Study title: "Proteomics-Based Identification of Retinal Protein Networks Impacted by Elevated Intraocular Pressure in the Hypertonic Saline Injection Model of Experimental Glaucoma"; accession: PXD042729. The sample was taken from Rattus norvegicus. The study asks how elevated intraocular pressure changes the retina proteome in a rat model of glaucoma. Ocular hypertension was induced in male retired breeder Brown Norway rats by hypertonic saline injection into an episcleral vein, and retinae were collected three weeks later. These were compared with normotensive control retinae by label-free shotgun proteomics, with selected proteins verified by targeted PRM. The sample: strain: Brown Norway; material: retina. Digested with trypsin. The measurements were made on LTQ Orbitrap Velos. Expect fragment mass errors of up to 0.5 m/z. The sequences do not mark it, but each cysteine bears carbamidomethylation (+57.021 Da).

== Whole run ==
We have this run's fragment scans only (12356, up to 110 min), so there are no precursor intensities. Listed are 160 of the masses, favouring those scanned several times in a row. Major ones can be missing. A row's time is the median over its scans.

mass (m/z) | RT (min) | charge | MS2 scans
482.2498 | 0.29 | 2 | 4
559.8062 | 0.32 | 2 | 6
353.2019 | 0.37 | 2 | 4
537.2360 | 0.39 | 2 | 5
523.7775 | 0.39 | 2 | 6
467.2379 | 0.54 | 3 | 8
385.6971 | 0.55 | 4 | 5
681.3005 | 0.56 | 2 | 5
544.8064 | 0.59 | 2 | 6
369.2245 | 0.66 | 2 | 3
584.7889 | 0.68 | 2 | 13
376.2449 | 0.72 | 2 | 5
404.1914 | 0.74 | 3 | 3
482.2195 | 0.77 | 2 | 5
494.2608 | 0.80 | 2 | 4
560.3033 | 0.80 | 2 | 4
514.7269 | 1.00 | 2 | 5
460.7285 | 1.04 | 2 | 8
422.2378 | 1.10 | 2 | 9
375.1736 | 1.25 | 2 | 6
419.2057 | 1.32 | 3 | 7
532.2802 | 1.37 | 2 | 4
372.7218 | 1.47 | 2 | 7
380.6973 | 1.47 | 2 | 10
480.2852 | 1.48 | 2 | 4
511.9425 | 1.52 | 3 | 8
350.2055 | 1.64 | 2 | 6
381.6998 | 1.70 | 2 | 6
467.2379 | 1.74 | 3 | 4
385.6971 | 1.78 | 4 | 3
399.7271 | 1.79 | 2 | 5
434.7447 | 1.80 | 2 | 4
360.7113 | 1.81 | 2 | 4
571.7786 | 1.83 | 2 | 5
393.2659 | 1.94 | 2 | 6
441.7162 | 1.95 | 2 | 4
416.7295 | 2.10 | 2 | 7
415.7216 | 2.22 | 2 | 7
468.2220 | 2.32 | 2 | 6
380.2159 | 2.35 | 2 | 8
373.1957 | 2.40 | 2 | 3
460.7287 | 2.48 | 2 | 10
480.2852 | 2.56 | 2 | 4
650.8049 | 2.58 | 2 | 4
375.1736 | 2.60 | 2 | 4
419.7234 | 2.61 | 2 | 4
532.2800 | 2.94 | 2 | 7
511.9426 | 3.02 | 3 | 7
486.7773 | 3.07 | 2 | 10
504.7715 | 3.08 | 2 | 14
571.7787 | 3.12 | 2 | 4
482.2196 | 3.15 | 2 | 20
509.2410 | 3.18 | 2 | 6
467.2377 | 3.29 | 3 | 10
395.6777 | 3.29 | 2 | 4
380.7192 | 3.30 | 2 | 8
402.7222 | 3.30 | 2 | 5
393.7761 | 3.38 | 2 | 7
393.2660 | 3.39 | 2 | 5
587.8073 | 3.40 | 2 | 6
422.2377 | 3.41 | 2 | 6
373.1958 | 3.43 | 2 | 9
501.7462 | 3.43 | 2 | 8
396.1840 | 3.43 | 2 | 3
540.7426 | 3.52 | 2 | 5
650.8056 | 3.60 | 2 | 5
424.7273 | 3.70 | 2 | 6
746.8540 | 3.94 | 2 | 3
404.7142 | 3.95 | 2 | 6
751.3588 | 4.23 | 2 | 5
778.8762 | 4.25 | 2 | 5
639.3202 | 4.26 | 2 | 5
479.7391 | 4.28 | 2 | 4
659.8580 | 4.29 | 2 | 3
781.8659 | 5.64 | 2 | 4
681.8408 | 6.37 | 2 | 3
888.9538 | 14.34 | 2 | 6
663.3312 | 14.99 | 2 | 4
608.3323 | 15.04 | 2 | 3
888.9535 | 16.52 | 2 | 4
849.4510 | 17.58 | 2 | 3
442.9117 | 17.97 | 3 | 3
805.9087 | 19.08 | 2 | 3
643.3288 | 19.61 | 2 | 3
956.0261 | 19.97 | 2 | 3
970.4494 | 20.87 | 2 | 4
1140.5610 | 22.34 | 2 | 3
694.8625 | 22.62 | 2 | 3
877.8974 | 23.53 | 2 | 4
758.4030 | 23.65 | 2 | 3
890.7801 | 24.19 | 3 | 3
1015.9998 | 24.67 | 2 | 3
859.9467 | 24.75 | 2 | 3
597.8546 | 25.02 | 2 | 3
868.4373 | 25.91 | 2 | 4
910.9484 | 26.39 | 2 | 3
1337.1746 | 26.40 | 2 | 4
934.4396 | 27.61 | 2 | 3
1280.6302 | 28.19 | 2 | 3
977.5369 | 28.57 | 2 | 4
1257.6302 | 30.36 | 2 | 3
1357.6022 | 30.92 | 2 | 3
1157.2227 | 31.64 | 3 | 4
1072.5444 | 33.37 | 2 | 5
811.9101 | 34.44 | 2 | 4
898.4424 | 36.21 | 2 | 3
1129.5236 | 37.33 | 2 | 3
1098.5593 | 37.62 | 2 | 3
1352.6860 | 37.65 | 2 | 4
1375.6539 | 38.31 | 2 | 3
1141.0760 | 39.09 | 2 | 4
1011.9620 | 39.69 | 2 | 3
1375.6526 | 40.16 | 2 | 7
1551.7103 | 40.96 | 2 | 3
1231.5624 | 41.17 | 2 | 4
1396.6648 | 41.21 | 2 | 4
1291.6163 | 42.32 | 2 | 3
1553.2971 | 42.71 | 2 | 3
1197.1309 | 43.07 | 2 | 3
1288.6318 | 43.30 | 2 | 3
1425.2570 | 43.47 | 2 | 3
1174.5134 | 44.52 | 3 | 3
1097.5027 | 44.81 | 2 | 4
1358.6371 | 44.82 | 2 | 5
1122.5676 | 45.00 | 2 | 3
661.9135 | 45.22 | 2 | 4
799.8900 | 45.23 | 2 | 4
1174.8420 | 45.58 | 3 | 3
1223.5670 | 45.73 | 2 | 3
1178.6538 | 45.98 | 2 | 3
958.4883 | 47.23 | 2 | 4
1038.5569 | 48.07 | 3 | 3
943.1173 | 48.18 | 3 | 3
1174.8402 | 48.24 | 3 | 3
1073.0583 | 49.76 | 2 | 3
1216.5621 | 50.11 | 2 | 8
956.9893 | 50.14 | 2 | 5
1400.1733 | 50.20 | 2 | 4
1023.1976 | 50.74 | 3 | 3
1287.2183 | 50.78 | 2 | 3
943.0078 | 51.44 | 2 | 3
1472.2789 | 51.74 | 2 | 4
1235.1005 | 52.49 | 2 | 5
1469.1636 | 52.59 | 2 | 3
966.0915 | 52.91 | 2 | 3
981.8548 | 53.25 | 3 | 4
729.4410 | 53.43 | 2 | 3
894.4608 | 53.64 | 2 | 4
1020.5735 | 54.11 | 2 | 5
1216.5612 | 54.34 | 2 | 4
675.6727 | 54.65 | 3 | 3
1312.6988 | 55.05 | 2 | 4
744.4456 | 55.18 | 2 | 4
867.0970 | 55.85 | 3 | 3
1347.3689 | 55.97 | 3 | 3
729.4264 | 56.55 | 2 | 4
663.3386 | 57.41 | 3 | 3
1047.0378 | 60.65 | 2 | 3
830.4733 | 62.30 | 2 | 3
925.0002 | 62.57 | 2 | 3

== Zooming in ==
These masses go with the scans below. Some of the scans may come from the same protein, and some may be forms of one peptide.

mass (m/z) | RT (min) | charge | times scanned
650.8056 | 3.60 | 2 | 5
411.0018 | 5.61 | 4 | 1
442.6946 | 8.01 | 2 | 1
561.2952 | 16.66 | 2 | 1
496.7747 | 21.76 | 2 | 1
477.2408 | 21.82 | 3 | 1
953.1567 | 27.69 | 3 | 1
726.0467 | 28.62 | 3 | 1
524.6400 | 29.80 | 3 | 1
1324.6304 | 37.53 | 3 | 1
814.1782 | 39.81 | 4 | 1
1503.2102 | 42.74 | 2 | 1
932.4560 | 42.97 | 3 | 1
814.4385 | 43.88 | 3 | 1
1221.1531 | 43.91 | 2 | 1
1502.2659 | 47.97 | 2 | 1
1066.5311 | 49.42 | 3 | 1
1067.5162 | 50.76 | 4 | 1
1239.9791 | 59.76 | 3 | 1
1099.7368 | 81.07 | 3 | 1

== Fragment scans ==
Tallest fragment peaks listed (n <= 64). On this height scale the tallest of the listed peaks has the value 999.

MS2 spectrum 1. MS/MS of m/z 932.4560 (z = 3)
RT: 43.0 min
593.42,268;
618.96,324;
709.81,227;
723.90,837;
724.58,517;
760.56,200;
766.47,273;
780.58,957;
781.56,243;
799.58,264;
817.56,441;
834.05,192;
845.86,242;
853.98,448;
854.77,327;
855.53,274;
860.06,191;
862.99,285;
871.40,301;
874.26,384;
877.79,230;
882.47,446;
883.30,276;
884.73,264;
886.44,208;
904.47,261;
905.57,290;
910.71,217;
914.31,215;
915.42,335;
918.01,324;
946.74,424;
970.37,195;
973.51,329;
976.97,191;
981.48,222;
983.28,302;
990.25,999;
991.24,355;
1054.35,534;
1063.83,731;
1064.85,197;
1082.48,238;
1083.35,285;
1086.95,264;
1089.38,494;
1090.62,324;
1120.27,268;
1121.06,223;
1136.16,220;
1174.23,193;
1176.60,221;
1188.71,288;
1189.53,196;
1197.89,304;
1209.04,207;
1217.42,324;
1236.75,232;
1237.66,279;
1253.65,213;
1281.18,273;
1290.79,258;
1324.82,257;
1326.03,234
Marked peaks: y7 = 760.56; y9 +SG = 904.47; y11 +GQ = 1089.38; y12 +F = 1236.75; y12^2 = 618.96; y19^2 = 1063.83; y20^2 +L = 1120.27; y21^2 +H = 1188.71; y22^2 +G = 1217.42; y23^2 +F = 1290.79; y24^3 +A = 884.73; b9 = 973.51; b11^2 +PD = 593.42; b13^2 +NF = 723.90; b14^2 +I = 780.58; b15^2 +F = 853.98; b16^2 +G = 882.47; b17^2 +Q = 946.74; b20^2 +SGA = 1054.35; b21^2 +G = 1082.48; y9-H2O = 886.44; y8 or b8 = 817.56; y18^2 or b18^2 = 990.25
Candidates:
#1 SGAFGHLFRPDNFIFGQSGAGNNWAK, 0.99
Protein: Tubulin beta-3 chain (Tubb3, Q4QRB4)

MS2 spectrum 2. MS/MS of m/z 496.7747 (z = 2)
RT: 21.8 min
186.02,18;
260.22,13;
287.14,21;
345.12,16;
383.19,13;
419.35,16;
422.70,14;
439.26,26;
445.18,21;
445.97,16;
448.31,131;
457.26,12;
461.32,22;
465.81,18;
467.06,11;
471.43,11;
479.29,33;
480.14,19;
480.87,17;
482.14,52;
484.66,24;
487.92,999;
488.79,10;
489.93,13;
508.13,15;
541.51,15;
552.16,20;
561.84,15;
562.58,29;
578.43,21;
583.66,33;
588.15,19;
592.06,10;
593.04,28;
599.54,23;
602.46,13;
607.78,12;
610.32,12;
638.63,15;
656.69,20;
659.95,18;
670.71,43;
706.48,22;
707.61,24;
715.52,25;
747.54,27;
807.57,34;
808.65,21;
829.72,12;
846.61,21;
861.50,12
Marked peaks: y6 = 715.52; b6 = 747.54; b7 +V = 846.61; prec-H2O^2 = 487.92
Candidates:
#1 YNLQEVVK, 0.70
#2 anything else, 0.30
Protein: THUMP domain containing 1 (AABR07005588.1, A0ABK0LET2), if the peptide is right

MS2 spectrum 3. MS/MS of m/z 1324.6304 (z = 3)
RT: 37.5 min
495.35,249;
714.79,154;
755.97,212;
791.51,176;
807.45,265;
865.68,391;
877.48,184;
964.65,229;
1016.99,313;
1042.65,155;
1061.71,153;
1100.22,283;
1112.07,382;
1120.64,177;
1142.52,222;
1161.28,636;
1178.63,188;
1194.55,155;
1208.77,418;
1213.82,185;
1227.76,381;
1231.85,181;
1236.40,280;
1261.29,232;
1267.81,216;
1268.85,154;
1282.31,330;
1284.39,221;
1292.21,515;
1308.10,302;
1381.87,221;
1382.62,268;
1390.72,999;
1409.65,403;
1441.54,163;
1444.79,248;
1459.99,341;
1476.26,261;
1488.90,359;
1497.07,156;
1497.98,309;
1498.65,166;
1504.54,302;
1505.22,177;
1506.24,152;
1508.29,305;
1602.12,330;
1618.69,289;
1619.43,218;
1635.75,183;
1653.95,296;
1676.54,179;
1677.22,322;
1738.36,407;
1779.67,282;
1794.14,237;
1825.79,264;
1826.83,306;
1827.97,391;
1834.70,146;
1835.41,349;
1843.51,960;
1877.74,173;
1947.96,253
Marked peaks: y8 = 877.48; y9 +S = 964.65; y12 +GVF = 1267.81; y17 = 1947.96; y22^3 = 807.45; y29^2 = 1618.69; b10 = 1194.55; b12 +PV = 1390.72; b21^2 = 1227.76; b26^2 = 1504.54; b29^2 +SAA = 1619.43; b14-NH3 = 1635.75; y13 or b24^2 = 1381.87; y12+i = 1268.85
Candidates:
#1 WYNGTDNKNTPVYVSSPTWENHNGVFSAAGFKDIR, 0.90
Protein: Aspartate aminotransferase, cytoplasmic (Got1, P13221)

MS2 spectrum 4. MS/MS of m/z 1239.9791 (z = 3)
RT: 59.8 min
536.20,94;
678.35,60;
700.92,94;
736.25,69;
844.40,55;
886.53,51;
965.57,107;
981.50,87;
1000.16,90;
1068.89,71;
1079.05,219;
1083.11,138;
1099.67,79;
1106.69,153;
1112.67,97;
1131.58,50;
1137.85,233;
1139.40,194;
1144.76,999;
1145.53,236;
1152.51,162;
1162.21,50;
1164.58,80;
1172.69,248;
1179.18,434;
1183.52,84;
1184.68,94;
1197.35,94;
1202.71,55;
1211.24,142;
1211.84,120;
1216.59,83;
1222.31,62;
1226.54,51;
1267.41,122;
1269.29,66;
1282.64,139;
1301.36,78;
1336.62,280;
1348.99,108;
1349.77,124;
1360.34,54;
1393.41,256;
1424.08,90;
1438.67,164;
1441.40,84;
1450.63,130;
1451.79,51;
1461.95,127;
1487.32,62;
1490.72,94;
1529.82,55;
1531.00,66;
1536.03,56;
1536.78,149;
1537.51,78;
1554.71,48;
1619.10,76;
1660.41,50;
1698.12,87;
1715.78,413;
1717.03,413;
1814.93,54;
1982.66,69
Marked peaks: y10 = 1131.58; y12^2 +LR = 700.92; y20^2 = 1083.11; y22^2 +SA = 1162.21; y23^2 +V = 1211.84; y25^2 +HL = 1336.62; y27^2 +LN = 1450.63; y30^3 +YGD = 1079.05; y31^3 +T = 1112.67; y32^2 +P = 1717.03; b11 = 1183.52; b19^2 = 965.57; b24^2 = 1216.59; b33^2 = 1715.78; y27-H2O^2 = 1441.40
Candidates:
#1 LATPTYGDLNHLVSATMSGVTTSLRFPGQLN[+0.9840]ADLR, 0.25
#2 LATPTYGDLNHLVSATMSGVTTSLRFPGQ[+0.9840]LNADLR, 0.10
#3 anything else, 0.65
Protein: Tubulin beta-3 chain (Tubb3, Q4QRB4), if the peptide is right

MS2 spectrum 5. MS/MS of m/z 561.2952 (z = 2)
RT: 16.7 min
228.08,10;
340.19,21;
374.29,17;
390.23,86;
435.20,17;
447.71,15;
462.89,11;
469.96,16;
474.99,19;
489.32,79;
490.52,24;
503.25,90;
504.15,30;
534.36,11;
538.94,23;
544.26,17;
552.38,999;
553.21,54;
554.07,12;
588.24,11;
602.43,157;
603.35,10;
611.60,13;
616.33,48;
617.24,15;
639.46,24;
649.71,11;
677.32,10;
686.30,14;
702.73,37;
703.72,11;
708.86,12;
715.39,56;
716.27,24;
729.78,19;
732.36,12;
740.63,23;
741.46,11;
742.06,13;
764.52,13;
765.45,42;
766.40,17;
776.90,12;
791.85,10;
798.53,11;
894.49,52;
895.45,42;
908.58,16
Marked peaks: y3 +NEK = 390.23; y4 +V = 489.32; y5 +L = 602.43; y6 +Y = 765.45; y7 +E = 894.49; b3-NH3 = 340.19; b4-NH3 = 503.25; b5-NH3 = 616.33; b6-NH3 = 715.39; prec-H2O^2 = 552.38; y4+i = 490.52; b4-NH3+i = 504.15; y5+i = 603.35; b5-NH3+i = 617.24; b6-NH3+i = 716.27; y6+i = 766.40
Candidates:
#1 QVEYLVNEK, 0.99
Protein: Aspartate aminotransferase, cytoplasmic (Got1, P13221)

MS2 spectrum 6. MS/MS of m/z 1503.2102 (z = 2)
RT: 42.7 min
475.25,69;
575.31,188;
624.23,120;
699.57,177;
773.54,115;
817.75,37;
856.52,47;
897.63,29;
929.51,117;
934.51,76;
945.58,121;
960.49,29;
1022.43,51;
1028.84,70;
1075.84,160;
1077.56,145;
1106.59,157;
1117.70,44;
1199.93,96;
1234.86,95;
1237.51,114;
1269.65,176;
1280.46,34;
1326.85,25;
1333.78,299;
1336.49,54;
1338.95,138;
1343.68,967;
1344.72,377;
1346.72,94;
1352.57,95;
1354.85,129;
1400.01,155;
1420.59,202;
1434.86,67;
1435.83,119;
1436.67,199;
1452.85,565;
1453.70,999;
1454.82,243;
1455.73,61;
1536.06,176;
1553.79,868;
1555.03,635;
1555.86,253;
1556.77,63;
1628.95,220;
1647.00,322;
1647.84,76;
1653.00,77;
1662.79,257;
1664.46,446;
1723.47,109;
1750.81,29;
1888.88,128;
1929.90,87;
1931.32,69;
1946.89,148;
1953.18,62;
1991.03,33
Marked peaks: y8 = 945.58; y10 +GD = 1117.70; y12 +PE = 1343.68; y14 +PI = 1553.79; y15 +V = 1653.00; y17 +YN = 1929.90; b12 = 1452.85; b14 +PI = 1662.79; b16 +PE = 1888.88; b11-NH3 = 1336.49; b12-H2O = 1434.86; b12-NH3 = 1435.83; a6 = 699.57; y12+i = 1344.72
Candidates:
#1 LLNQEEGEYYNVPIPEGDEEGNVELR, 0.60
#2 anything else, 0.40
Protein: Protein kinase C alpha type (Prkca, P05696), if the peptide is right

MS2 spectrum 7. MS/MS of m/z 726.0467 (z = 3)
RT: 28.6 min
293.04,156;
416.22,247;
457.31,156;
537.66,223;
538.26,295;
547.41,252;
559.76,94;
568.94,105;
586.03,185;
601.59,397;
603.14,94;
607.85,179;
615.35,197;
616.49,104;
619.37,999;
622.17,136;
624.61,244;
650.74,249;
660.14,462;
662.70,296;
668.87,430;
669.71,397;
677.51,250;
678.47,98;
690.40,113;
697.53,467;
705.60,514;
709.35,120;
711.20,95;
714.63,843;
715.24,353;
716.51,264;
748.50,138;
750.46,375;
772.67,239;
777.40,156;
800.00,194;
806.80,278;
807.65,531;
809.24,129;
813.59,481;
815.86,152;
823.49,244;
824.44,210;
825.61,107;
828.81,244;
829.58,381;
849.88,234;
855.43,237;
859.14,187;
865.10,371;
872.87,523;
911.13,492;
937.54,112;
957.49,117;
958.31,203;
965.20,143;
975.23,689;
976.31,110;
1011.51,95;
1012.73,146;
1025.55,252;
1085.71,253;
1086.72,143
Marked peaks: y4 = 416.22; y6 +LM = 660.14; y10^2 = 601.59; y14^2 = 828.81; b6-NH3 = 715.24; b8-NH3 = 958.31; b11^2 or y17-H2O^3 = 677.51; b8 or y16^2 = 975.23
Candidates:
#1 QVEYLVNEKHIYLMPSGR, 0.90
Protein: Aspartate aminotransferase, cytoplasmic (Got1, P13221)

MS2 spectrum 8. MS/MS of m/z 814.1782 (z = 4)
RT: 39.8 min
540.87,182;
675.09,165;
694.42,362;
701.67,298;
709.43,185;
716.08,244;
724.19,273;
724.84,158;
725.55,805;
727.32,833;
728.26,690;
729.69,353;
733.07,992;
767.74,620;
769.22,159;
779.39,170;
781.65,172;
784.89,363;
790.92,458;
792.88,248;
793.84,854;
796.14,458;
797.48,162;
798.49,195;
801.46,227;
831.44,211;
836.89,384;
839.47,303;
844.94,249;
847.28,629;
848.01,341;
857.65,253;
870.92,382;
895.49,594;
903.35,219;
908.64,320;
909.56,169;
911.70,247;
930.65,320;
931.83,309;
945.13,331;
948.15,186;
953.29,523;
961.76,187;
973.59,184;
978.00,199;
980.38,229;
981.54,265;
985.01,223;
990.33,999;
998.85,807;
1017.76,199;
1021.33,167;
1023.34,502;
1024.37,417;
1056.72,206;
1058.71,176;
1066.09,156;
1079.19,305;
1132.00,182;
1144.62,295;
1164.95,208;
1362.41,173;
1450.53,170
Marked peaks: y7 = 908.64; y9^2 +GD = 540.87; y18^2 = 1017.76; b14^2 = 767.74; b22-H2O^2 = 1164.95
Candidates:
#1 TLLETLLVHSLDTPLDIDIAGDPEYERSK, 0.70
#2 anything else, 0.30
Protein: Protocadherin 1 (Pcdh1, A0A8I5XVV3), if the peptide is right

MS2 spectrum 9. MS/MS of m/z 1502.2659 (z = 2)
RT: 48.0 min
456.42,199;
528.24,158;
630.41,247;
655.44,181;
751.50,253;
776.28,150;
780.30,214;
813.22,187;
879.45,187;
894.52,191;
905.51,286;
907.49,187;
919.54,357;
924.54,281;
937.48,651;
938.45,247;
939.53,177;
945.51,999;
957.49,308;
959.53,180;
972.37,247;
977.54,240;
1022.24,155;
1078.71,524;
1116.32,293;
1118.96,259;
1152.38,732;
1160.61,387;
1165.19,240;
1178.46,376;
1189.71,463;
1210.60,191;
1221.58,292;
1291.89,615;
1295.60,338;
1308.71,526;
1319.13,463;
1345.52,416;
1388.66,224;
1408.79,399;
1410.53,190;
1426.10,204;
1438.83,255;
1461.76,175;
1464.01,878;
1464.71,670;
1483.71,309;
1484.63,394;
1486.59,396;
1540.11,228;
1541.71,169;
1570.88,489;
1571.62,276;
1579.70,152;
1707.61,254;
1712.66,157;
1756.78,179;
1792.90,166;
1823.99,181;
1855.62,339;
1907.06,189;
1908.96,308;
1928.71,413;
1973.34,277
Marked peaks: y4 = 456.42; y9 = 957.49; b6 = 751.50; b10 = 1160.61; b15 = 1707.61; b8-NH3 = 905.51; a7 = 780.30; a8 = 894.52; a16 = 1792.90
Candidates:
#1 [+42.0106]-MAFLMDGNHTAVTEFILLGLTDDPVLK, 0.30
#2 STCLYGQLPKFEDGDLTLYQSNAILR isolated at M+1, 0.10
#3 anything else, 0.60
Protein: Olfactory receptor (Or5p58, A0A8I5YCM0), if the peptide is right

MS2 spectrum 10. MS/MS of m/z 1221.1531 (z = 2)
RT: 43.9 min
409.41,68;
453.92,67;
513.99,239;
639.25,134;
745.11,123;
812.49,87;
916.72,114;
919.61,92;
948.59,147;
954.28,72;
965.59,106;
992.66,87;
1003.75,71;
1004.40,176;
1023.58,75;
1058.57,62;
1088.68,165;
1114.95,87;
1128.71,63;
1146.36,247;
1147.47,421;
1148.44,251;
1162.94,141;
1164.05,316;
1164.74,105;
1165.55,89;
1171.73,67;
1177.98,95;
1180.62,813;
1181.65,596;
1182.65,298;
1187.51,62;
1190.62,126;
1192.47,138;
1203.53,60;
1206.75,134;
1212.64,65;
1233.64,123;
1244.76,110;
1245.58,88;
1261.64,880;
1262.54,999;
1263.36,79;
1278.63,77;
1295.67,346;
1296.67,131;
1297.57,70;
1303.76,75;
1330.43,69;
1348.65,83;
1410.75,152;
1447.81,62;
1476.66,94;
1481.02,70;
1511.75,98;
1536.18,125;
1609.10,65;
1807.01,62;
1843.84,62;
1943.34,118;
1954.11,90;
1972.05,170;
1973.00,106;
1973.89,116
Marked peaks: y8 = 965.59; y10 +SQ = 1180.62; y11 +D = 1295.67; y12 +D = 1410.75; y13 +T = 1511.75; y21^2 = 1171.73; b12 = 1261.64; b13 +S = 1348.65; b14 +Q = 1476.66; b18 = 1972.05; y8-NH3 = 948.59; y11-NH3 = 1278.63; b11-H2O = 1128.71; a10 = 1003.75; a12 = 1233.64; y10+i = 1181.65; y11+i = 1296.67; b18+i = 1973.00
Candidates:
#1 VNLGVGAYRTDDSQPWVLPVVR, 0.90
Protein: Aspartate aminotransferase, cytoplasmic (Got1, P13221)

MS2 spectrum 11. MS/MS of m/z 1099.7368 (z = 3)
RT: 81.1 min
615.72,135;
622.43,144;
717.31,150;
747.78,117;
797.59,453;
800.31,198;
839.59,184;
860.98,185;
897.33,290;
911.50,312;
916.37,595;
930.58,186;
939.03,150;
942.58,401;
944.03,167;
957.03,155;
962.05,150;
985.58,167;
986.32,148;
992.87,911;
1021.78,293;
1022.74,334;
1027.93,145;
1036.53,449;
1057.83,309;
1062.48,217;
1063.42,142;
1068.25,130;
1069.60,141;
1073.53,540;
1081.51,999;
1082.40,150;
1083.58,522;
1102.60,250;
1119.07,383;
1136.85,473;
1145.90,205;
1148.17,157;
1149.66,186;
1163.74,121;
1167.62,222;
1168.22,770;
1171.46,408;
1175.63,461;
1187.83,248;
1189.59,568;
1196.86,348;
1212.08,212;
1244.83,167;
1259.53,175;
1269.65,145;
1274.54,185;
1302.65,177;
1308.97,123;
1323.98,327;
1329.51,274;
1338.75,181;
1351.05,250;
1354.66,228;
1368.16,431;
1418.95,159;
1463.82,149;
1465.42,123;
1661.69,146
Marked peaks: -
Candidates: no confident match

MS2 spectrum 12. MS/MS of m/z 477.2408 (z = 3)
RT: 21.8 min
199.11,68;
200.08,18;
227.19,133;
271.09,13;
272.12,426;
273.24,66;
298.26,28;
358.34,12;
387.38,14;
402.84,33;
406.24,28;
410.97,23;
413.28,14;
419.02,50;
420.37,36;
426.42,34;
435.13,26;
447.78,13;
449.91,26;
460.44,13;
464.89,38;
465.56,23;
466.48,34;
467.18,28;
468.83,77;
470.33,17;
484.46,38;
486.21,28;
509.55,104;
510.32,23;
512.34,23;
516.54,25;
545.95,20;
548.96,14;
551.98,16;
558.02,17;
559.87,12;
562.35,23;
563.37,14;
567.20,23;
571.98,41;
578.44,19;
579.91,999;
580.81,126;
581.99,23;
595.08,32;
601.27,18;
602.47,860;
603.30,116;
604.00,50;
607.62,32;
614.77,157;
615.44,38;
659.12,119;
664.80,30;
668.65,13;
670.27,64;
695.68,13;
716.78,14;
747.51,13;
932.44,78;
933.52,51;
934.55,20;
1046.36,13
Marked peaks: y2 +PR = 272.12; y4 +PD = 484.46; y8^2 = 509.55; y10^2 +AD = 602.47; y11^2 +I = 659.12; b2 +LI = 227.19; b3 +A = 298.26; b10^2 = 579.91; a2 = 199.11
Candidates:
#1 LIADFRDDPDPR, 0.99
Protein: Aspartate aminotransferase, cytoplasmic (Got1, P13221)

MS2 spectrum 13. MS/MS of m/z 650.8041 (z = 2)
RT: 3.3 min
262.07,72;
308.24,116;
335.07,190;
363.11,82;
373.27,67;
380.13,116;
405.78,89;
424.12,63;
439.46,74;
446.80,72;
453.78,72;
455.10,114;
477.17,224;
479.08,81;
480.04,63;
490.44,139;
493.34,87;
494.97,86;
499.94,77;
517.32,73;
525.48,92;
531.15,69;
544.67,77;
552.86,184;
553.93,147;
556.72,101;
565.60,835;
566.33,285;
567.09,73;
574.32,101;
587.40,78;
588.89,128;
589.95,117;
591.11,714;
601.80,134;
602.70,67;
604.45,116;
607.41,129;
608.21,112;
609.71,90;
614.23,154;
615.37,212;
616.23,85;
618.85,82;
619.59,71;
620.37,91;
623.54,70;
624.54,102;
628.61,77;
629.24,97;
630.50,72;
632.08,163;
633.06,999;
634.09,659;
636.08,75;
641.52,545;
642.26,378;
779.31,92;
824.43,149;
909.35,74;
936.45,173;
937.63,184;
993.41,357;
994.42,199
Marked peaks: y2 +SR = 262.07; y4 +QS = 477.17; y8 = 936.45; y9 +G = 993.41; y10^2 +H = 565.60; b3 +VAH = 308.24; b8 = 824.43; y5-H2O = 574.32; prec-H2O^2 = 641.52; y9+i = 994.42
Candidates:
#1 VAHGGTWDQSSR, 0.90
Protein: Aldehyde dehydrogenase, dimeric NADP-preferring (Aldh3a1, P11883)

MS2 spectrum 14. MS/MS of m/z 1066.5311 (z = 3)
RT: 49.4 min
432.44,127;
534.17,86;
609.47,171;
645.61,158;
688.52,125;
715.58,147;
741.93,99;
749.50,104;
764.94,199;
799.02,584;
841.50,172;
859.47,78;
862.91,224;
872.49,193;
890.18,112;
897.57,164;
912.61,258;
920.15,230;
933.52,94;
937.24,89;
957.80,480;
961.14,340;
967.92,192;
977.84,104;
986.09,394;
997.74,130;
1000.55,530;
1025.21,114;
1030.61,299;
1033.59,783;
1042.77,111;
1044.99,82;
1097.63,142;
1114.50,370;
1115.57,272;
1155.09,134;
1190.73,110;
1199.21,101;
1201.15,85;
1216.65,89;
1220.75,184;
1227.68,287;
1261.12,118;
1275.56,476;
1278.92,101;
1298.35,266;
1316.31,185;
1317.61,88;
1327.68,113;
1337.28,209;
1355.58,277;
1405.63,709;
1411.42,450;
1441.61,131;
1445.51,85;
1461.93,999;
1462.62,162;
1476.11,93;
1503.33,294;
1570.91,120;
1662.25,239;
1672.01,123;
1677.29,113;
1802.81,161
Marked peaks: y9 = 1114.50; y10 +L = 1227.68; b15^2 = 862.91; b16^2 +V = 912.61; b17^2 +F = 986.09; b18^2 +L = 1042.77; b20^2 +PQ = 1155.09; b22^2 +PD = 1261.12; b24^2 +KC = 1405.63; b25^2 +I = 1461.93; y7-NH3 = 872.49; y8-NH3 = 1000.55; y9-NH3 = 1097.63; b11-H2O = 1220.75; b18-H2O^2 = 1033.59; b23-H2O^2 = 1316.31; y9+i = 1115.57
Candidates:
#1 FITFSKDQGLTEEDIVFLPQPDKCIQE, 0.90
Protein: Prostaglandin-H2 D-isomerase (Ptgds, P22057)

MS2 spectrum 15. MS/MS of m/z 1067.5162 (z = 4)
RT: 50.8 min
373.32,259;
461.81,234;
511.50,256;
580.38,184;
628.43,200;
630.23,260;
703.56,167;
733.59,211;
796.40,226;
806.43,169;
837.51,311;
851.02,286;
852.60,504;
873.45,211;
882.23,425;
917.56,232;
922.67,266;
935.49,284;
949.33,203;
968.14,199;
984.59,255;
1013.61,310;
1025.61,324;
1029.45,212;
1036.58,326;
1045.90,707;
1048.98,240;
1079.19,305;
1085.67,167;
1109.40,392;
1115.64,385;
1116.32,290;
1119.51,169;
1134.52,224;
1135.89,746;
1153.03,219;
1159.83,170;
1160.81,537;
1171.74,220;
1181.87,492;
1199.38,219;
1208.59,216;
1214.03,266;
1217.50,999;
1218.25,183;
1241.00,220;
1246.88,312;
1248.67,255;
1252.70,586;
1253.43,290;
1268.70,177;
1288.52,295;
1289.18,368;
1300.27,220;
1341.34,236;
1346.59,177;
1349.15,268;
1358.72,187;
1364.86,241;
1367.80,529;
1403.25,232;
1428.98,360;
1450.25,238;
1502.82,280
Marked peaks: y9 = 1013.61; y20^2 = 1109.40; y21^2 +T = 1159.83; y22^2 +D = 1217.50; y24^2 +AA = 1288.52; y31^3 = 1115.64; b4 = 511.50; b8 = 922.67; b8^2 = 461.81; b9 +Y = 1085.67; b11^2 +CC = 703.56; b16^2 = 882.23; b17^2 +A = 917.56; b19^2 +DT = 1025.61; b22^2 +DMT = 1199.38; b38^3 = 1364.86; b5-H2O = 580.38; y17^2 or y27^3 = 935.49; y23^2 or y35^3 = 1252.70
Candidates:
#1 IHFISPNIYCCGAGTAADTDMTTQLISSNLELHSLTTGR isolated at M+1, 0.80
#2 anything else, 0.20
Protein: Proteasome subunit beta type-7 (Psmb7, Q9JHW0), if the peptide is right

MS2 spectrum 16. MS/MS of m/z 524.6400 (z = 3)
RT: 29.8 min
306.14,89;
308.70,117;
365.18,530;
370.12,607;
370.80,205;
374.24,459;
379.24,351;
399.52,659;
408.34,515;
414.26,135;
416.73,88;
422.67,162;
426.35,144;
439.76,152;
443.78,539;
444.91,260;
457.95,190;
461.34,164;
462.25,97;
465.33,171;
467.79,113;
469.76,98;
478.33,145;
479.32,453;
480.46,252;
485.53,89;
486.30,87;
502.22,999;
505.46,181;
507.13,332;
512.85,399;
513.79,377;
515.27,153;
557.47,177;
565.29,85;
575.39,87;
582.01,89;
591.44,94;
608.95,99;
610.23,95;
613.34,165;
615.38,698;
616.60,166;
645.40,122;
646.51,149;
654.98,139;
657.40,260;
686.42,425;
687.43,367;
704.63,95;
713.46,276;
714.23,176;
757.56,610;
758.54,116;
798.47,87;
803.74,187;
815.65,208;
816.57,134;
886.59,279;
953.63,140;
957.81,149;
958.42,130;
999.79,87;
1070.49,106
Marked peaks: y3 +NLK = 374.24; y4 +Q = 502.22; y5 +L = 615.38; y6 +A = 686.42; y7 +E = 815.65; y7^2 = 408.34; y8^2 +V = 457.95; b5 = 557.47; b7 +TV = 757.56; b7^2 = 379.24; b8 +E = 886.59; b8^2 = 443.78; b9^2 +A = 479.32; b10 +L = 1070.49; b13^2 +QNL = 713.46; b7+i = 758.54; y7+i = 816.57
Candidates:
#1 IKDLSTVEALQNLK, 0.90
Protein: Acidic leucine-rich nuclear phosphoprotein 32 family member E (Anp32e, Q5XIE0)

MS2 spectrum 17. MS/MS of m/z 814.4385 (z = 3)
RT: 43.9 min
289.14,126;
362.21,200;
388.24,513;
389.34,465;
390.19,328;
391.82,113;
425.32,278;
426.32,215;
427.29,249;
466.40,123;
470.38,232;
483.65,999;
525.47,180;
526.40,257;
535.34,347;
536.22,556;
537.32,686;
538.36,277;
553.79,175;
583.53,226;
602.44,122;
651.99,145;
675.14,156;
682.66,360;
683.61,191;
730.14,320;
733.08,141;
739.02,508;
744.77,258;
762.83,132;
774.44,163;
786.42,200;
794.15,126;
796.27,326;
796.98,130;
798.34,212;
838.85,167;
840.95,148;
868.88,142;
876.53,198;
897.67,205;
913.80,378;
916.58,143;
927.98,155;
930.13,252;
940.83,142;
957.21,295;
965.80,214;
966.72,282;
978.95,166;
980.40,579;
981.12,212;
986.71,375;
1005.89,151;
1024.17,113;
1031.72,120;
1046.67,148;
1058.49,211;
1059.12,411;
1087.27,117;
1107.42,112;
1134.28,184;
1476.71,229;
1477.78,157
Marked peaks: y4 = 470.38; y5 +L = 583.53; y6 +V = 682.66; y8 +PW = 965.80; y17^2 = 980.40; y19^2 +GV = 1058.49; b8 = 774.44; b10 +RT = 1031.72; b13^2 +DDS = 675.14; b14 +Q = 1476.71; b14^2 = 739.02; b17^2 +PWV = 930.13; b18^2 +L = 986.71; b21^2 +PVV = 1134.28; b14-H2O^2 = 730.14; y8^2 or b5 = 483.65; y6+i = 683.61; b14+i = 1477.78
Candidates:
#1 VNLGVGAYRTDDSQPWVLPVVR, 0.99
Protein: Aspartate aminotransferase, cytoplasmic (Got1, P13221)

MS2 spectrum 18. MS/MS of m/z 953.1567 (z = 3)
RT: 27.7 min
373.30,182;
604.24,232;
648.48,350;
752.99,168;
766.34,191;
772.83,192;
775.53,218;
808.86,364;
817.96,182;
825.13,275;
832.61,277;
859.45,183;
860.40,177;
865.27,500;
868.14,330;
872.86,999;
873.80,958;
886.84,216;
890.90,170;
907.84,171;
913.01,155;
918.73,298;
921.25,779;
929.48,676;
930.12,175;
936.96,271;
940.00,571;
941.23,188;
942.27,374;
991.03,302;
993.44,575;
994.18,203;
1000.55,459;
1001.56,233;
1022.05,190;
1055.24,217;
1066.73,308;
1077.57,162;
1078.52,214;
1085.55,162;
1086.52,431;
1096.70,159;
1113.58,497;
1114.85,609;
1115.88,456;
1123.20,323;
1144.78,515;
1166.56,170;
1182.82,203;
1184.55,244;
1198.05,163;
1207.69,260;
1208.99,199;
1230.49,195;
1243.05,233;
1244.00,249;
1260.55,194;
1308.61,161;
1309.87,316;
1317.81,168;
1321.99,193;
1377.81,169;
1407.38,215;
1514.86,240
Marked peaks: y3 +PTR = 373.30; y10 = 1000.55; y11 +I = 1113.58; y15 = 1514.86; y23^2 = 1260.55; b14^2 = 766.34; b17^2 +NVI = 929.48; b18^2 +Q = 993.44; b19^2 +G = 1022.05; b23^2 = 1207.69; b24^2 +A = 1243.05; b16^2 or y24^3 = 872.86; y10+i = 1001.56
Candidates:
#1 AGIPKEEVKEVYMGNVIQGGEGQAPTR, 0.90
Protein: Acetyl-CoA acetyltransferase, mitochondrial (Acat1, P17764)

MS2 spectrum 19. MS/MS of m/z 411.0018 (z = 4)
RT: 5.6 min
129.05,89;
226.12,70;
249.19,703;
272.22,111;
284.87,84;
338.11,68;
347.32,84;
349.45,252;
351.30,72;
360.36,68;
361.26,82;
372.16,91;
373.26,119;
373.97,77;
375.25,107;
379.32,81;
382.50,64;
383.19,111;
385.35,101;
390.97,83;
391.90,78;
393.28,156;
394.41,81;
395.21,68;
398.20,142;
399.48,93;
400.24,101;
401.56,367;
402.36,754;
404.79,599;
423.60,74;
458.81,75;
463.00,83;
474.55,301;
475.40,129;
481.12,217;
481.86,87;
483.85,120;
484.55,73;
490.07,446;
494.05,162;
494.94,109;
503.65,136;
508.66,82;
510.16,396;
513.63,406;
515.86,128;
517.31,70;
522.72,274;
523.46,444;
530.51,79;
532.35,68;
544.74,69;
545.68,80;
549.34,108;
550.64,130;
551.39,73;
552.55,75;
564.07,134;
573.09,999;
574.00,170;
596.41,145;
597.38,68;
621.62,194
Marked peaks: y8^2 = 474.55; y9^2 +P = 523.46; y14^3 = 510.16; b6 = 596.41; b7^2 +P = 347.32; b10^2 +PKP = 508.66; b14^3 = 490.07; b5^2 or y4^2 = 249.19; y2 or b3 = 272.22; b4-NH3 or y3-NH3 = 383.19; y3 or b4 = 400.24; y10^2 or b11^2 = 573.09; y11^2 or b12^2 = 621.62; b6+i = 597.38
Candidates:
#1 LSAKPVPPKPEPKPR, 0.99
Protein: High mobility group nucleosome-binding domain-containing protein 3 (Hmgn3, Q66H40)

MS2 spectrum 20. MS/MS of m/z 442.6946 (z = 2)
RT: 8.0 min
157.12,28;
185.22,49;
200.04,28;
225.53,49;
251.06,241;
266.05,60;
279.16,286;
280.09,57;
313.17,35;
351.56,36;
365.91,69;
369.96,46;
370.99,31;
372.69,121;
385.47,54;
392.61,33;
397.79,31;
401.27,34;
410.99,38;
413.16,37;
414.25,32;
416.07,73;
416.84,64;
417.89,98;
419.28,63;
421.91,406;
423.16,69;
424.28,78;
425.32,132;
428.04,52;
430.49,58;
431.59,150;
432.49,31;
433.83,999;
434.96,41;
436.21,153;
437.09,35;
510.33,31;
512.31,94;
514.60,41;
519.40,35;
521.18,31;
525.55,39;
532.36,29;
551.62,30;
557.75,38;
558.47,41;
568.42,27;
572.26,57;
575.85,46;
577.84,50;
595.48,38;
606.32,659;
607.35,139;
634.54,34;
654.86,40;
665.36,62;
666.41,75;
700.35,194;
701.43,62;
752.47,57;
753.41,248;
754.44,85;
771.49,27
Marked peaks: -
Candidates: unknown

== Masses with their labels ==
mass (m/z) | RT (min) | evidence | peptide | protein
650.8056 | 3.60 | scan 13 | VAHGGTWDQSSR | Aldh3a1
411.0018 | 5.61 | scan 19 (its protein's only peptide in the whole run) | LSAKPVPPKPEPKPR | Hmgn3 (rests on one peptide)
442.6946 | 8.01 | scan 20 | unknown | -
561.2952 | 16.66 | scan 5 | QVEYLVNEK | Got1
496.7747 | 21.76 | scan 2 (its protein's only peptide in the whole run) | YNLQEVVK (uncertain) | THUMP domain containing 1 (A0ABK0LET2), if the peptide is right (rests on one peptide)
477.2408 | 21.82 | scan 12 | LIADFRDDPDPR | Got1
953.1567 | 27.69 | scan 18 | AGIPKEEVKEVYMGNVIQGGEGQAPTR | Acat1
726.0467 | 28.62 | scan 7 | QVEYLVNEKHIYLMPSGR | Got1
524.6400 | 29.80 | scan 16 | IKDLSTVEALQNLK | Anp32e
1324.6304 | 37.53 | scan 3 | WYNGTDNKNTPVYVSSPTWENHNGVFSAAGFKDIR | Got1
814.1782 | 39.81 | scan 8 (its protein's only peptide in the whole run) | TLLETLLVHSLDTPLDIDIAGDPEYERSK (uncertain) | Pcdh1, if the peptide is right (rests on one peptide)
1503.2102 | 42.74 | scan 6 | LLNQEEGEYYNVPIPEGDEEGNVELR (uncertain) | Prkca, if the peptide is right
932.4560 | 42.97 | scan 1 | SGAFGHLFRPDNFIFGQSGAGNNWAK | Tubb3
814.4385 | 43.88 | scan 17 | VNLGVGAYRTDDSQPWVLPVVR | Got1
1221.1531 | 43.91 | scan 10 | VNLGVGAYRTDDSQPWVLPVVR | Got1
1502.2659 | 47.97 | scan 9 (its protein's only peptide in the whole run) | [+42.0106]-MAFLMDGNHTAVTEFILLGLTDDPVLK (only a guess) | Or5p58, if the peptide is right (rests on one peptide)
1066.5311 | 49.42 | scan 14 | FITFSKDQGLTEEDIVFLPQPDKCIQE | Ptgds
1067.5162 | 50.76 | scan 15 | IHFISPNIYCCGAGTAADTDMTTQLISSNLELHSLTTGR isolated at M+1 (uncertain) | Psmb7, if the peptide is right
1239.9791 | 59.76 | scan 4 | LATPTYGDLNHLVSATMSGVTTSLRFPGQLN[+0.9840]ADLR (only a guess) | Tubb3, if the peptide is right
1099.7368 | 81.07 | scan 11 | unknown | -

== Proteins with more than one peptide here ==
- Scans 3, 5, 7, 10, 12 and 17: 5 peptides of Aspartate aminotransferase, cytoplasmic (Got1, P13221). These scans cover residues 21-32, 34-55, 123-157 and 370-387 of its 413 residues.